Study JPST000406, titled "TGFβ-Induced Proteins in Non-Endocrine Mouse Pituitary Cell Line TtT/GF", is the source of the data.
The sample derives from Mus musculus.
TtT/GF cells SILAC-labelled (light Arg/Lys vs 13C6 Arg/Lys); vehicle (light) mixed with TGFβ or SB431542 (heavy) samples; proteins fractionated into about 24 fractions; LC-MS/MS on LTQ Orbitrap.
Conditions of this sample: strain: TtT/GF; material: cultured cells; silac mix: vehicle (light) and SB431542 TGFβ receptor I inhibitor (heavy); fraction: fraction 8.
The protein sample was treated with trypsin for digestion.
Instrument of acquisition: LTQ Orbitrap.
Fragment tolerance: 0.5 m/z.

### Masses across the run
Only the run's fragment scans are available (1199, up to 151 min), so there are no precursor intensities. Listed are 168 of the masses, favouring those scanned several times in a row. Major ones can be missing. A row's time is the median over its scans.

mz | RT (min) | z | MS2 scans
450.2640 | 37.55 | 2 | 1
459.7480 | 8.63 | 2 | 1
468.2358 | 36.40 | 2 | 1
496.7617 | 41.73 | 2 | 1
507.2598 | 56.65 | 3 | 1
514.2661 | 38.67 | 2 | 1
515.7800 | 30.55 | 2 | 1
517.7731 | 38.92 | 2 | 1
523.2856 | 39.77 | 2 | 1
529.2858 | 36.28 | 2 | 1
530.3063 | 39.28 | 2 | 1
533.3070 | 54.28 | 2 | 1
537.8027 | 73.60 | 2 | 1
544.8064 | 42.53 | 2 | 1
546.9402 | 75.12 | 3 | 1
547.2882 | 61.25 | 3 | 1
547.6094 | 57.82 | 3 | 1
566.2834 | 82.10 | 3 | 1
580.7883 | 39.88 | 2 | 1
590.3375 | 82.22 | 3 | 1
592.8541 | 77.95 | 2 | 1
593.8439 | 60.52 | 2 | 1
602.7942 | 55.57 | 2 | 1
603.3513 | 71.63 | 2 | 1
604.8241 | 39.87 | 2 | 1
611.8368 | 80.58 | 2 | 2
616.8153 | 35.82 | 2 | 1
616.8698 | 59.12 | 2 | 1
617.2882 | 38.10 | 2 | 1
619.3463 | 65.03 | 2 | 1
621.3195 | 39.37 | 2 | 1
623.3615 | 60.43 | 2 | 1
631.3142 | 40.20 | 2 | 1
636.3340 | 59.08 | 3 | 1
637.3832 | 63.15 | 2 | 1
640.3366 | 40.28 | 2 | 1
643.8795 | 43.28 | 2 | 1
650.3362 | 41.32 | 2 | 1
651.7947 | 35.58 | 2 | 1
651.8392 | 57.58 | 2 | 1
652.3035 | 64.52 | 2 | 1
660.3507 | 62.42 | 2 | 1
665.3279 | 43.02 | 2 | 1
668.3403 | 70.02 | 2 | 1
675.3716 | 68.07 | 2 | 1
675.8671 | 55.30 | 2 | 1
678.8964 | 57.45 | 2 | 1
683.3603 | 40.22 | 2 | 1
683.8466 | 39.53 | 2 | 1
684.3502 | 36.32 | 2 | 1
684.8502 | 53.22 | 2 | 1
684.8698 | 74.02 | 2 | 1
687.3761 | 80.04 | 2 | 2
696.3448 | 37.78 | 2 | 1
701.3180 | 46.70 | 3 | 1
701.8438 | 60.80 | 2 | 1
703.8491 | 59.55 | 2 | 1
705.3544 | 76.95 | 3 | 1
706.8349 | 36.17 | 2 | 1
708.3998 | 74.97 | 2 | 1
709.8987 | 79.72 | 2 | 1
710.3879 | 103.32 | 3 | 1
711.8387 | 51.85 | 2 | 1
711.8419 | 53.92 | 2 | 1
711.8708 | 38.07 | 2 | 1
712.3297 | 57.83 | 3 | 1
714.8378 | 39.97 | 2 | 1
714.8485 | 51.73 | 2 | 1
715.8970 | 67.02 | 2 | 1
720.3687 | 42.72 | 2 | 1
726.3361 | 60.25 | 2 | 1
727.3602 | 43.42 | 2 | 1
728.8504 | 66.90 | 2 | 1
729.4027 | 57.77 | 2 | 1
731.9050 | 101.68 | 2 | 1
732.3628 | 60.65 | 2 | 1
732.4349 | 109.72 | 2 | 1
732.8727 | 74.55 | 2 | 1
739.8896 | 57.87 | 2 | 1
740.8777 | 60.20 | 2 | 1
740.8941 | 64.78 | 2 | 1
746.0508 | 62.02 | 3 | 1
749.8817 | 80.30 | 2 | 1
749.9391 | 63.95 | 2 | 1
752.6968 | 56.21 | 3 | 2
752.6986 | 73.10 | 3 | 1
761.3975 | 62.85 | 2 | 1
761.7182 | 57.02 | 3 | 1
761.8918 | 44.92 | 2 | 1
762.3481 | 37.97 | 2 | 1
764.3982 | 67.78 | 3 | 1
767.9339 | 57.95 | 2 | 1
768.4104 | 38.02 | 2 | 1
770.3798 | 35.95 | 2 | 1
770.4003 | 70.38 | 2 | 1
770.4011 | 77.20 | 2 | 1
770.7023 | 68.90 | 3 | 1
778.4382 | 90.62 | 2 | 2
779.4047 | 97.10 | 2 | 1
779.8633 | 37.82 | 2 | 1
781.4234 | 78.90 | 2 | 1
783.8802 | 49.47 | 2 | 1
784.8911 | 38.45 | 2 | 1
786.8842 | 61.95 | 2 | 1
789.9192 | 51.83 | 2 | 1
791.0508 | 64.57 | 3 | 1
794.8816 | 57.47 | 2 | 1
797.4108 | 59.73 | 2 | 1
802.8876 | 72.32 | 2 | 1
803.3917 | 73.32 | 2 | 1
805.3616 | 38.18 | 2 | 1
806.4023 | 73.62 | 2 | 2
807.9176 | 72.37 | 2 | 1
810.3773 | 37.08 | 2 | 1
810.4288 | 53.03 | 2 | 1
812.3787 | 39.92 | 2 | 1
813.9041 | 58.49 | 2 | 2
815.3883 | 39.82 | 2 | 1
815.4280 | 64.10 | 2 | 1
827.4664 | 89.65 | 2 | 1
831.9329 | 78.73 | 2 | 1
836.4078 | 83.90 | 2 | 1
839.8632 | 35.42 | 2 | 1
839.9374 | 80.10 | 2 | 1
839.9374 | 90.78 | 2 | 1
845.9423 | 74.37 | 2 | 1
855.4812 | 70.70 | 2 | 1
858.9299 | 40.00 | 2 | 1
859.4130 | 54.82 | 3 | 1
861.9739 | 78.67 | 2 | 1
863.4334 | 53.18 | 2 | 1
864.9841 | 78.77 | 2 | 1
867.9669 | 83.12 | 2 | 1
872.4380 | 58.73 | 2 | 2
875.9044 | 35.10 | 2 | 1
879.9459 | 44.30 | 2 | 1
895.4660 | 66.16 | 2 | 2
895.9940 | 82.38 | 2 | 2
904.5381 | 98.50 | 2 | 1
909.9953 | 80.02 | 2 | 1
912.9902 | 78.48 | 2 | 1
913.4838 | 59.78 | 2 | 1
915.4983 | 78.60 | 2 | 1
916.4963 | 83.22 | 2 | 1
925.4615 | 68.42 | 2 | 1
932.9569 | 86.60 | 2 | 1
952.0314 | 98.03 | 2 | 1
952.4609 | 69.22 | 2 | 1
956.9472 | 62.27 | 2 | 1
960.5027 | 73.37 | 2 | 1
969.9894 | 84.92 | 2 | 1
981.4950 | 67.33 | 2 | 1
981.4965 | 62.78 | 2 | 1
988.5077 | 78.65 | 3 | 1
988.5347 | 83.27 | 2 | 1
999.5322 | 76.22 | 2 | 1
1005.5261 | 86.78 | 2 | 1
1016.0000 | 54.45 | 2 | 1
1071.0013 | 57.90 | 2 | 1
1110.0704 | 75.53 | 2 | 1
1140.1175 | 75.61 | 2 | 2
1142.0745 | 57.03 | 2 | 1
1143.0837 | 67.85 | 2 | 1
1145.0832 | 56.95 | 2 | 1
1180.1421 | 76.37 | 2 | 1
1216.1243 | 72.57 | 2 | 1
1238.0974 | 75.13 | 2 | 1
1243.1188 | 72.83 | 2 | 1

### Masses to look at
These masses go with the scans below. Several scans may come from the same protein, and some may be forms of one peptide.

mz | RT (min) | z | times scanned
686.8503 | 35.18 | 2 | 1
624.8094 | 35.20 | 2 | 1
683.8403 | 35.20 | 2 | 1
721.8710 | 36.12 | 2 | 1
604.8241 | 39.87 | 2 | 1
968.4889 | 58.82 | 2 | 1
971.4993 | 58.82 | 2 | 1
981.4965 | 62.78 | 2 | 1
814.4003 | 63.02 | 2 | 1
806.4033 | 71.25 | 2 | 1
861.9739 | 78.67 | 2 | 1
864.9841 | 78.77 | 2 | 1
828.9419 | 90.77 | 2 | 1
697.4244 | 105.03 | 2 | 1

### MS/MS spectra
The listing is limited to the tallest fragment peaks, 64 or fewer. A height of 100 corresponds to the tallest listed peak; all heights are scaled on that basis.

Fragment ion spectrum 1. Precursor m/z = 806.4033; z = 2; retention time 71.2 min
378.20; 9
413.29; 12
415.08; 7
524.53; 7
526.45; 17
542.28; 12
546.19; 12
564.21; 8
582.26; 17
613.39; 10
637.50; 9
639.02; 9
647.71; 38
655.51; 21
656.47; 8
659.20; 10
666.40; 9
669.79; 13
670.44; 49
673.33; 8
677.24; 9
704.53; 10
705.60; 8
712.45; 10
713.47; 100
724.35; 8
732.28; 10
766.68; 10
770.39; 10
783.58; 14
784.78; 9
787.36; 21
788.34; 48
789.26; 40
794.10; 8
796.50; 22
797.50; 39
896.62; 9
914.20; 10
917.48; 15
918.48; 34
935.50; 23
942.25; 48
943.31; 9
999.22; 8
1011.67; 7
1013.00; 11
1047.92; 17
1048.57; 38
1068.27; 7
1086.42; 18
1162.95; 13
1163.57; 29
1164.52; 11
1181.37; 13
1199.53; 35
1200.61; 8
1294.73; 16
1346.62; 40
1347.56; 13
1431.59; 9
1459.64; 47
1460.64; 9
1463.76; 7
ID: GEMMDLQHGSLFLK[Label:13C(6)] (confidence 99%)
Source protein: L-lactate dehydrogenase A chain (Ldha, P06151)
Interpreted peaks:
y12²⁺: 713.47
y6: 670.44
b8: 942.25
b13: 1459.64
b12: 1346.62
p-H2O²⁺: 797.50
y9: 1048.57
y11²⁺: 647.71
b11: 1199.53
y8-NH3: 918.48
y10: 1163.57
y8: 935.50
b7-H2O: 787.36
b10: 1086.42
y10²⁺: 582.26
y4: 526.45
y11: 1294.73
y8-H2O: 917.48
b12 M+1: 1347.56
y3: 413.29
b5-H2O: 546.19
y10 M+1: 1164.52
b6-H2O: 659.20
y5: 613.39
b13 M+1: 1460.64
b6: 677.24
b8 M+1: 943.31
b5: 564.21
b11 M+1: 1200.61
b10-H2O: 1068.27

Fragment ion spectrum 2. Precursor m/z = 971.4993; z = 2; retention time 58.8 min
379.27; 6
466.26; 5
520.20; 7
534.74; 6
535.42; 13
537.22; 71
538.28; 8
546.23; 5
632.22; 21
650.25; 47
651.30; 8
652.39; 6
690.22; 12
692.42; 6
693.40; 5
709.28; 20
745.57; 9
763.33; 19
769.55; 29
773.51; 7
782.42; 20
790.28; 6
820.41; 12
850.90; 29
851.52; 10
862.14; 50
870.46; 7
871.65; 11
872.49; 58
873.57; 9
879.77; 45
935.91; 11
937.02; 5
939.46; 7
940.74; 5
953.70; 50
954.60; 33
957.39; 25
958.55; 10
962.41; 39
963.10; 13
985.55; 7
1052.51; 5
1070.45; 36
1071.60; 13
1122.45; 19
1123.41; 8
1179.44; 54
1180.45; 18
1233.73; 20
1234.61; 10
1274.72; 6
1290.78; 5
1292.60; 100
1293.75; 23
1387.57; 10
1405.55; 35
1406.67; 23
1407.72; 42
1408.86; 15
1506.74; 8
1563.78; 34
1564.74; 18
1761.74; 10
ID: ALGHGVDLGHIYGDNLER[Label:13C(6)] (confidence 99%)
Source protein: Prostaglandin G/H synthase 1 (Ptgs1, P22437)
Interpreted peaks:
y11: 1292.60
y4: 537.22
y7: 872.49
y10: 1179.44
b7: 650.25
y16²⁺: 879.77
y12: 1407.72
p-H2O²⁺: 962.41
b11: 1070.45
b14: 1405.55
y14: 1563.78
y15²⁺: 850.90
b10: 957.39
b14 M+1: 1406.67
y11 M+1: 1293.75
b7-H2O: 632.22
y6: 709.28
y14²⁺: 782.42
b8: 763.33
y9: 1122.45
y10 M+1: 1180.45
y14 M+1: 1564.74
y12 M+1: 1408.86
b11 M+1: 1071.60
b9: 820.41
y17²⁺: 935.91
b14-H2O: 1387.57
b17: 1761.74
b10 M+1: 958.55
y7 M+1: 873.57
y9 M+1: 1123.41
y13: 1506.74
b7 M+1: 651.30
y4 M+1: 538.28
y4-NH3: 520.20
y16-H2O²⁺: 870.46
y8: 985.55
b10-H2O: 939.46
y14-H2O²⁺: 773.51
y11-H2O: 1274.72
b4: 379.27
b11-H2O: 1052.51
b13: 1290.78

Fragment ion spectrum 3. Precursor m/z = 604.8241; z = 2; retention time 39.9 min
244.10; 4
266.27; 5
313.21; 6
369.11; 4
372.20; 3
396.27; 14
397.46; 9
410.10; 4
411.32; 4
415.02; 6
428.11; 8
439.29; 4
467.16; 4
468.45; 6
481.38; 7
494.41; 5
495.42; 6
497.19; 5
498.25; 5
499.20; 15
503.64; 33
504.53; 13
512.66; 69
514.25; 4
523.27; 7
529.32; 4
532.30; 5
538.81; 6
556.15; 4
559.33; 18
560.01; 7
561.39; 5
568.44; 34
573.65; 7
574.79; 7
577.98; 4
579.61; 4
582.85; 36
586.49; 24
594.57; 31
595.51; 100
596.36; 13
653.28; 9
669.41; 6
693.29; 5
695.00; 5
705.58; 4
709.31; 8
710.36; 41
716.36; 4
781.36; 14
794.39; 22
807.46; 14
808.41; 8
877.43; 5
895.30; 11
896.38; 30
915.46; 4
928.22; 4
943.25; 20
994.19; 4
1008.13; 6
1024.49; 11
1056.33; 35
ID: AIQDAGC[Carbamidomethyl]QVLK[Label:13C(6)] (confidence 99%)
Source protein: Indolethylamine N-methyltransferase (Inmt, P40936)
Interpreted peaks:
p-H2O²⁺: 595.51
y9²⁺: 512.66
y6: 710.36
b10: 1056.33
y9-H2O²⁺: 503.64
y8: 896.38
b9: 943.25
b5: 499.20
y7: 781.36
y9: 1024.49
y5: 653.28
b4: 428.11
b3: 313.21
y6-NH3: 693.29
y2: 266.27
b7: 716.36
b4-H2O: 410.10
b6: 556.15

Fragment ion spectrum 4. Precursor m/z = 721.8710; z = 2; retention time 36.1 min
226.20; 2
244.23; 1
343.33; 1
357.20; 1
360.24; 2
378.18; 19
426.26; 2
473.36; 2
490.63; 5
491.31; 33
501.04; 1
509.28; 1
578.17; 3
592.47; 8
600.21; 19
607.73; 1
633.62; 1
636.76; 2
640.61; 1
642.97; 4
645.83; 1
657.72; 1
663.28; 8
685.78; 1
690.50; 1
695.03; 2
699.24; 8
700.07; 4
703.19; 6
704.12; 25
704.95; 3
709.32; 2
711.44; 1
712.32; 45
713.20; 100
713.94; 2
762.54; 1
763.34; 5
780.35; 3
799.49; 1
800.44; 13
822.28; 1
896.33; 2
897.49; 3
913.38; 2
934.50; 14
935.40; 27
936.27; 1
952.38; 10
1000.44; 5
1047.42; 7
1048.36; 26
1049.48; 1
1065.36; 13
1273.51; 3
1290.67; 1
ID: QDAQSLHGDIPQK[Label:13C(6)] (confidence 99%)
Source protein: Nucleolar RNA helicase 2 (Ddx21, Q9JIK5)
Interpreted peaks:
p-H2O²⁺: 713.20
y4: 491.31
b9-NH3: 935.40
b10-NH3: 1048.36
y3: 378.18
y11²⁺: 600.21
b9-H2O: 934.50
b10: 1065.36
y7: 800.44
b9: 952.38
y6: 663.28
b10-H2O: 1047.42
y9: 1000.44
b7-NH3: 763.34
b12-NH3: 1273.51
b7: 780.35
y8-NH3: 896.33
y8: 913.38
b9-NH3 M+1: 936.27
b10-NH3 M+1: 1049.48

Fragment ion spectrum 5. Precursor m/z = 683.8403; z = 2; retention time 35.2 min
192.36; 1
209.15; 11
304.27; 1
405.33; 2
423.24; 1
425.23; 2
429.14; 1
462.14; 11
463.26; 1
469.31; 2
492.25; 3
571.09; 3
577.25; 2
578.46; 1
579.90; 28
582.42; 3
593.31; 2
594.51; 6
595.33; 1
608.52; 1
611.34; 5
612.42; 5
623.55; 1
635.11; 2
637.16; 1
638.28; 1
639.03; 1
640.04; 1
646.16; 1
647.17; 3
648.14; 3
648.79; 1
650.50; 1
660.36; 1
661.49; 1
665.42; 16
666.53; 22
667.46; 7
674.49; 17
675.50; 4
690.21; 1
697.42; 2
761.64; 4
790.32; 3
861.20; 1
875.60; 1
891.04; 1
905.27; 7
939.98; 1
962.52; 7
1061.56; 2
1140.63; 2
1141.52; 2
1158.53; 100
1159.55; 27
ID: AHPVSNAIDGTER (confidence 99%)
Source protein: Laminin subunit alpha-5 (Lama5, Q61001)
Interpreted peaks:
y11: 1158.53
y11²⁺: 579.90
y11 M+1: 1159.55
p-H2O²⁺: 674.49
b2: 209.15
y4: 462.14
b9: 905.27
y7: 761.64
b8: 790.32
b5: 492.25
y10: 1061.56
y5: 577.25
y11-H2O: 1140.63
y4 M+1: 463.26

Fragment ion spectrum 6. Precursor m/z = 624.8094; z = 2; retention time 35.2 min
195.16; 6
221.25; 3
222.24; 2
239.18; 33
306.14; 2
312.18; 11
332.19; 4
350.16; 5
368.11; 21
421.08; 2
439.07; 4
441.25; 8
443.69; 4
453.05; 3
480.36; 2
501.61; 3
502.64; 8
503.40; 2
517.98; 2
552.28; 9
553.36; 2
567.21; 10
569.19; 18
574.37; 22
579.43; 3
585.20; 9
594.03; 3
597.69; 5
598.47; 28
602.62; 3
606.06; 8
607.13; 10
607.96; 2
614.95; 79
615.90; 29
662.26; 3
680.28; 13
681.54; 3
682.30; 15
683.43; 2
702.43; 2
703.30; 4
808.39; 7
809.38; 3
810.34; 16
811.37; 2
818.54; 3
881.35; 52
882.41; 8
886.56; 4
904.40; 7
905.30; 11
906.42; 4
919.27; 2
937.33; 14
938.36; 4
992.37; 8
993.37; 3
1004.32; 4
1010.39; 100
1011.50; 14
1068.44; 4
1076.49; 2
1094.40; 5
ID: THEAQIQEMR[Label:13C(6)] (confidence 99%)
Source protein: Myosin-9 (Myh9, Q8VDD5)
Interpreted peaks:
y8: 1010.39
y7: 881.35
b2: 239.18
y9²⁺: 574.37
b3: 368.11
y4: 569.19
y6: 810.34
y5: 682.30
y8 M+1: 1011.50
b8: 937.33
b6: 680.28
y2: 312.18
b5: 567.21
y4-NH3: 552.28
y3: 441.25
y7 M+1: 882.41
y8-H2O: 992.37
b7: 808.39
b3-H2O: 350.16
b9: 1068.44
b8 M+1: 938.36
b4: 439.07
b7 M+1: 809.38
b6-H2O: 662.26
y6 M+1: 811.37
y5 M+1: 683.43
y4-NH3 M+1: 553.36
b8-H2O: 919.27
b4-H2O: 421.08

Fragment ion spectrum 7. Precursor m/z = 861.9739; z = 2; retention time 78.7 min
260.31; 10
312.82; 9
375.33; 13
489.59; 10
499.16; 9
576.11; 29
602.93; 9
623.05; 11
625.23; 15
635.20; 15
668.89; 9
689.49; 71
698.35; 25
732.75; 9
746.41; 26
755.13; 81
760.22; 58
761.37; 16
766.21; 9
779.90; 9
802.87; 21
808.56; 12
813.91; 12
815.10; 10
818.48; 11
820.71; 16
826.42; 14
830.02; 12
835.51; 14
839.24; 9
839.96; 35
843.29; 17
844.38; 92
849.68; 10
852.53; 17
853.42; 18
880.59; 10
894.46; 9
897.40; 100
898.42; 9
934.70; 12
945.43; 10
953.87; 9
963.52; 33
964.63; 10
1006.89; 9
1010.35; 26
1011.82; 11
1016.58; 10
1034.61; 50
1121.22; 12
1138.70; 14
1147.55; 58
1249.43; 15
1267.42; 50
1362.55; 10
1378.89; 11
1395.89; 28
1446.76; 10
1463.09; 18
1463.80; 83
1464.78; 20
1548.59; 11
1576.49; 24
ID: TLLQEQLHALSNDIK (confidence 99%)
Source protein: WD repeat-containing protein 11 (Wdr11, Q8K1X1)
Interpreted peaks:
y8: 897.40
b13: 1463.80
y13²⁺: 755.13
y6: 689.49
b10: 1147.55
y7: 760.22
y11: 1267.42
b9: 1034.61
b8: 963.52
y5: 576.11
y9: 1010.35
y12²⁺: 698.35
b13 M+1: 1464.78
y7 M+1: 761.37
b7: 826.42
y10: 1138.70
y3: 375.33
y2: 260.31
b9-H2O: 1016.58
b13-NH3: 1446.76
b8 M+1: 964.63
b8-H2O: 945.43
y8 M+1: 898.42

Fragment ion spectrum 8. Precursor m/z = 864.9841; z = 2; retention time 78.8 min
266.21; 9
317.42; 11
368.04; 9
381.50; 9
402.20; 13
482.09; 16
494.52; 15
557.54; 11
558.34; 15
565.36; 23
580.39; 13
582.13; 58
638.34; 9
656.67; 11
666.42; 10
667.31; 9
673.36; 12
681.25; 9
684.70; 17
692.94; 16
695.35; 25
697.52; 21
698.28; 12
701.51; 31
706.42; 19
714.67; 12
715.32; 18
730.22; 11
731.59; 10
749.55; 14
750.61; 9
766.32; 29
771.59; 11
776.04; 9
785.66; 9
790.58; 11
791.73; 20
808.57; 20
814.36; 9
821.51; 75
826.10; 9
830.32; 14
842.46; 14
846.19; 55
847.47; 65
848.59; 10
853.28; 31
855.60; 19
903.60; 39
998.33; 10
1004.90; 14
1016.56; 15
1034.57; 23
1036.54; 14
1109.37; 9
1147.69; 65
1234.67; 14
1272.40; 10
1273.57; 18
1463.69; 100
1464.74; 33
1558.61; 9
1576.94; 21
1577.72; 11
Relative to scan 7, this peptide measures about 6.02 Da heavier. Recurring here: scan 7's b9, b10 and b13. Shifted by that mass: that scan's y2 to 266.21, y5 to 582.13, y7 to 766.32, y8 to 903.60, y9 to 1016.56.
ID: TLLQEQLHALSNDIK[Label:13C(6)] (confidence 99%)
Source protein: WD repeat-containing protein 11 (Wdr11, Q8K1X1)
Interpreted peaks:
b13: 1463.69
b10: 1147.69
y5: 582.13
y8: 903.60
b13 M+1: 1464.74
y12²⁺: 701.51
y7: 766.32
y6 or b6-H2O: 695.35
b9: 1034.57
b14: 1576.94
y11: 1273.57
y9: 1016.56
b11: 1234.67
y2: 266.21
y14²⁺: 814.36

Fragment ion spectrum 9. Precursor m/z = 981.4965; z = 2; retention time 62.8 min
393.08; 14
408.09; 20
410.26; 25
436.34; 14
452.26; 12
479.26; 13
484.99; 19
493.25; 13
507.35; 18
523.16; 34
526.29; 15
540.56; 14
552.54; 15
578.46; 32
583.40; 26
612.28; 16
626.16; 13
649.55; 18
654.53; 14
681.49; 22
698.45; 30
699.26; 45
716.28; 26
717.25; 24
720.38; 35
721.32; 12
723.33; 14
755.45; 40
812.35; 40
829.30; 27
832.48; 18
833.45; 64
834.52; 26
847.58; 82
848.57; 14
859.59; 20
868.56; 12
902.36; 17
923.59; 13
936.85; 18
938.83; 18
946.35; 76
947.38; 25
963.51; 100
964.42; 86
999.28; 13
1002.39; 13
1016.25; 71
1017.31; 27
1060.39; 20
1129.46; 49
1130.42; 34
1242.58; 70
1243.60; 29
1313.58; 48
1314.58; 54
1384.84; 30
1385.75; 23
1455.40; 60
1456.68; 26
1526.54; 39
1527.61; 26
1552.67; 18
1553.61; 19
ID: VQAHAAAALINFTEDC[Carbamidomethyl]PK[Label:13C(6)] (confidence 99%)
Source protein: Importin-5 (Ipo5, Q8BKC5)
Interpreted peaks:
b10: 946.35
y8: 1016.25
y10: 1242.58
b9: 833.45
y13: 1455.40
y9: 1129.46
y11: 1313.58
y6: 755.45
y14: 1526.54
b8: 720.38
y9 M+1: 1130.42
b6: 578.46
y12: 1384.84
y10 M+1: 1243.60
y8 M+1: 1017.31
b9 M+1: 834.52
y14 M+1: 1527.61
y3: 410.26
b10 M+1: 947.38
y12 M+1: 1385.75
b11: 1060.39
b15 M+1: 1553.61
b5: 507.35
y15²⁺: 832.48
b15: 1552.67
y7: 902.36
y3-NH3: 393.08
b4: 436.34
a5: 479.26
y8-NH3: 999.28
b8 M+1: 721.32

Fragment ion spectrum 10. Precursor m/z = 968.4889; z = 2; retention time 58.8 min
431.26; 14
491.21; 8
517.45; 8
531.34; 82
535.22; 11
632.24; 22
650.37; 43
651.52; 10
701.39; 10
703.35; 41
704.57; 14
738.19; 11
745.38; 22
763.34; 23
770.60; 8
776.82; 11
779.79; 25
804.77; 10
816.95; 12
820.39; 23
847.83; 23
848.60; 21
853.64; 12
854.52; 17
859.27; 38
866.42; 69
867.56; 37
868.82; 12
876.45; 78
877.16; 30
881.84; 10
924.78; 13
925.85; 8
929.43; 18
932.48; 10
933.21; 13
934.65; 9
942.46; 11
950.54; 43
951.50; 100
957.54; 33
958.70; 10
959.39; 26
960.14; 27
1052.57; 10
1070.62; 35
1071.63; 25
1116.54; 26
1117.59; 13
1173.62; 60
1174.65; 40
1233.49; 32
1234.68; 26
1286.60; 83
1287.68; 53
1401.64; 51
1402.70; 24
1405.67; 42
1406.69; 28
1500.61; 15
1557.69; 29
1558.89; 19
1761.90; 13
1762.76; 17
Against scan 2, this peptide measures about 6.02 Da lighter. Recurring here: scan 2's b7, b8, b9, b10, b11, b14 and b17. Moved by the same mass: scan 2's y4 to 531.34, y6 to 703.35, y7 to 866.42, y9 to 1116.54, y10 to 1173.62.
ID: ALGHGVDLGHIYGDNLER (confidence 99%)
Source protein: Prostaglandin G/H synthase 1 (Ptgs1, P22437)
Interpreted peaks:
y11: 1286.60
y4: 531.34
y16²⁺: 876.45
y7: 866.42
y10: 1173.62
y11 M+1: 1287.68
y12: 1401.64
b7: 650.37
b14: 1405.67
y6: 703.35
y10 M+1: 1174.65
y7 M+1: 867.56
b11: 1070.62
b10: 957.54
y14: 1557.69
b14 M+1: 1406.69
p-H2O²⁺: 959.39
y9: 1116.54
b11 M+1: 1071.63
y12 M+1: 1402.70
b9: 820.39
b8: 763.34
b8-H2O: 745.38
b7-H2O: 632.24
y14 M+1: 1558.89
b17 M+1: 1762.76
y13: 1500.61
y17²⁺: 933.21
b17: 1761.90
y9 M+1: 1117.59
b16²⁺: 816.95
b6: 535.22
b11-H2O: 1052.57
b7 M+1: 651.52
b10 M+1: 958.70
y12²⁺: 701.39
b6-H2O: 517.45

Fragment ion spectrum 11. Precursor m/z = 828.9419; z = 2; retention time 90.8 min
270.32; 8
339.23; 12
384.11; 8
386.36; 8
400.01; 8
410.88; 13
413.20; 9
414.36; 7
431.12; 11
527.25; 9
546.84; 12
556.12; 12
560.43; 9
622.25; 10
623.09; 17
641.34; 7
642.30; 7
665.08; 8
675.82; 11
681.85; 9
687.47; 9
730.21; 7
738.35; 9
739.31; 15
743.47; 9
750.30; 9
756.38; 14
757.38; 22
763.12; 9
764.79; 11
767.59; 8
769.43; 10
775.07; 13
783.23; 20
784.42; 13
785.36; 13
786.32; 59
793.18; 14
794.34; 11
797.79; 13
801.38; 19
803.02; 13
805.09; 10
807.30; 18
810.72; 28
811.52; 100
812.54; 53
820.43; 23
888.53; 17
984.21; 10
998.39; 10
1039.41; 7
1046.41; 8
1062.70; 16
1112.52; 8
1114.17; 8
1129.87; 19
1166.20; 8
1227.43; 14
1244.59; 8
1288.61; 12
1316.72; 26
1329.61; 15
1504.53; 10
ID: NNVSLLQSC[Carbamidomethyl]IDLFK[Label:13C(6)] (confidence 99%)
Source protein: Sorting nexin-5 (Snx5, Q9D8U8)
Interpreted peaks:
y9 or b10: 1129.87
y6: 801.38
y7: 888.53
y11: 1329.61
y10²⁺: 622.25
b7: 769.43
y3: 413.20
b10-NH3 or y9-NH3: 1112.52
b11: 1244.59

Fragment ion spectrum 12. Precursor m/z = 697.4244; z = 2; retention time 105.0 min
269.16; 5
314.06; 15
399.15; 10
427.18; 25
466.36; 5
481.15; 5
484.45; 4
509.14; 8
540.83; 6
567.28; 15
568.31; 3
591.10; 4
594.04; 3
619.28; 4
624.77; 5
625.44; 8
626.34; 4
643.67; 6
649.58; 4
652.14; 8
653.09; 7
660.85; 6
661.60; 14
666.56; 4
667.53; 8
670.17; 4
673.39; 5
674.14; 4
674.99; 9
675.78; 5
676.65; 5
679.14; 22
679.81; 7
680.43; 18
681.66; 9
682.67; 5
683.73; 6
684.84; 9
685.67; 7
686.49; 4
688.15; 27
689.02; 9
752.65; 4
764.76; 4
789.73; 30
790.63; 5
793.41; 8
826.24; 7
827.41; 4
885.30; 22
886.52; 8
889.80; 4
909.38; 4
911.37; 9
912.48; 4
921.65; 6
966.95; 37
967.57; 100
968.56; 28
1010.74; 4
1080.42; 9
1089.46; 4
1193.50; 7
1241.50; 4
ID: SLLIPYLDNLVK[Label:13C(6)] (confidence 30%)
Source protein: Importin-5 (Ipo5, Q8BKC5), if the peptide is right
Interpreted peaks:
y8: 967.57
y8 M+1: 968.56
p-H2O²⁺: 688.15
b4: 427.18
b3: 314.06
a4: 399.15
y9: 1080.42
y10: 1193.50
y9²⁺: 540.83
b11: 1241.50

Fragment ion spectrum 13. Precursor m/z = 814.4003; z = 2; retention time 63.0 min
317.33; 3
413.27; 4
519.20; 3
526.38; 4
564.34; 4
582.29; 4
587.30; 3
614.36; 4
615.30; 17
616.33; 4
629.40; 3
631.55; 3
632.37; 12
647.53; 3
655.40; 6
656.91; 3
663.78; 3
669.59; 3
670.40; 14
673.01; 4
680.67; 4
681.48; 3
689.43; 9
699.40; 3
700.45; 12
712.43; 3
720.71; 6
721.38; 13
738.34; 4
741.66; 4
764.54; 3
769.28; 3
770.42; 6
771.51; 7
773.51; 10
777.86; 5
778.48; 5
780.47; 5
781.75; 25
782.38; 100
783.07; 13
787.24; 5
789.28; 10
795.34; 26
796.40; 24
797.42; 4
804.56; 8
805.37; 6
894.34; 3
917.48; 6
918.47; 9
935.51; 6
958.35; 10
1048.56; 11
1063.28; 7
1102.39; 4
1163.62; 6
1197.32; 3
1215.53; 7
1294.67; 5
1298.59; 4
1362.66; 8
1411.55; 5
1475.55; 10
Relative to scan 1, this peptide measures about 15.99 Da heavier. Recurring here: scan 1's y3, y4, y6, y8, y9, y10, y10²⁺ and y11. Shifted by that mass: that scan's b8 to 958.35, b10 to 1102.39, b11 to 1215.53, b12 to 1362.66, b13 to 1475.55.
ID: GEM[Oxidation]MDLQHGSLFLK[Label:13C(6)] (confidence 85%); alternatively GEMM[Oxidation]DLQHGSLFLK[Label:13C(6)] (confidence 15%)
Localization is not certain.
Source protein: L-lactate dehydrogenase A chain (Ldha, P06151)
Interpreted peaks (first sequence):
y6: 670.40
y12²⁺: 721.38
y9: 1048.56
b8: 958.35
b13: 1475.55
y8-NH3: 918.47
b12: 1362.66
b11: 1215.53
y8: 935.51
y10: 1163.62
y8-H2O: 917.48
y11: 1294.67
b10: 1102.39
y10²⁺: 582.29
y3: 413.27
y4: 526.38

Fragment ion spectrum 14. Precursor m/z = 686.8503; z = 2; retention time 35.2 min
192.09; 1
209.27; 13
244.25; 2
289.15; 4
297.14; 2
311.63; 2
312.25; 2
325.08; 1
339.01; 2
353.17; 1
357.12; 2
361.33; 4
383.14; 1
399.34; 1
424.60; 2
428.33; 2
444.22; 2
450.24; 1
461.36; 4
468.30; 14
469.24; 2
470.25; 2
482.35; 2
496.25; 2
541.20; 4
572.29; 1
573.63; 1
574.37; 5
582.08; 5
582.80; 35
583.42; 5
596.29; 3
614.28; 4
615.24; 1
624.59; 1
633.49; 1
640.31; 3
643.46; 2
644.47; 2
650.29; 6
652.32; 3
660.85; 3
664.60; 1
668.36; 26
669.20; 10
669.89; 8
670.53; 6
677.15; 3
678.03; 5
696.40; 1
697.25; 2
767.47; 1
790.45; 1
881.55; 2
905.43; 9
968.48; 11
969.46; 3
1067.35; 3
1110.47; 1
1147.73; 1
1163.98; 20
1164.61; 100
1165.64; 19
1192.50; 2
Relative to scan 5, the neutral mass is about 6.02 Da heavier. Recurring here: scan 5's b2 and b9. Moved by the same mass, divided by the ion's charge: that scan's y4 to 468.30, y5 to 583.42, y11 to 1164.61, y11²⁺ to 582.80.
ID: AHPVSNAIDGTER[Label:13C(6)] (confidence 99%)
Source protein: Laminin subunit alpha-5 (Lama5, Q61001)
Interpreted peaks:
y11: 1164.61
y11²⁺: 582.80
y11 M+1: 1165.64
y4: 468.30
b2: 209.27
y9: 968.48
b9: 905.43
y5: 583.42
p-H2O²⁺: 678.03
b3-NH3: 289.15
b7: 677.15
y9 M+1: 969.46
b12: 1192.50
y4 M+1: 469.24

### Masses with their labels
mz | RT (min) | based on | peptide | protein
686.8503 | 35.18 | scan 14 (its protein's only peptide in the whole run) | AHPVSNAIDGTER[Label:13C(6)] | Lama5 (rests on one peptide)
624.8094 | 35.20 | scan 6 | THEAQIQEMR[Label:13C(6)] | Myh9
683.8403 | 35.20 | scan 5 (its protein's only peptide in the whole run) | AHPVSNAIDGTER | Lama5 (rests on one peptide)
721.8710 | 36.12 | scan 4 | QDAQSLHGDIPQK[Label:13C(6)] | Ddx21
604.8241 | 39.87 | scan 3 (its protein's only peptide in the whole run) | AIQDAGC[Carbamidomethyl]QVLK[Label:13C(6)] | Inmt (rests on one peptide)
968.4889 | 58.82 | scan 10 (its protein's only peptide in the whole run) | ALGHGVDLGHIYGDNLER | Ptgs1 (rests on one peptide)
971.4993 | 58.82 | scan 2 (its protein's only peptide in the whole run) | ALGHGVDLGHIYGDNLER[Label:13C(6)] | Ptgs1 (rests on one peptide)
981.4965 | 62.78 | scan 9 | VQAHAAAALINFTEDC[Carbamidomethyl]PK[Label:13C(6)] | Ipo5
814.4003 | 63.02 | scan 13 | GEM[Oxidation]MDLQHGSLFLK[Label:13C(6)] (site uncertain) | Ldha
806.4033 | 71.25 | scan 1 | GEMMDLQHGSLFLK[Label:13C(6)] | Ldha
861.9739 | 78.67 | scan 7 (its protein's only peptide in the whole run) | TLLQEQLHALSNDIK | Wdr11 (rests on one peptide)
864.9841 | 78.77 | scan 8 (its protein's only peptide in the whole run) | TLLQEQLHALSNDIK[Label:13C(6)] | Wdr11 (rests on one peptide)
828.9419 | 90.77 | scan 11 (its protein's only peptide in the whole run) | NNVSLLQSC[Carbamidomethyl]IDLFK[Label:13C(6)] | Snx5 (rests on one peptide)
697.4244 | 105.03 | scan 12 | SLLIPYLDNLVK[Label:13C(6)] (only a guess) | Ipo5, if the peptide is right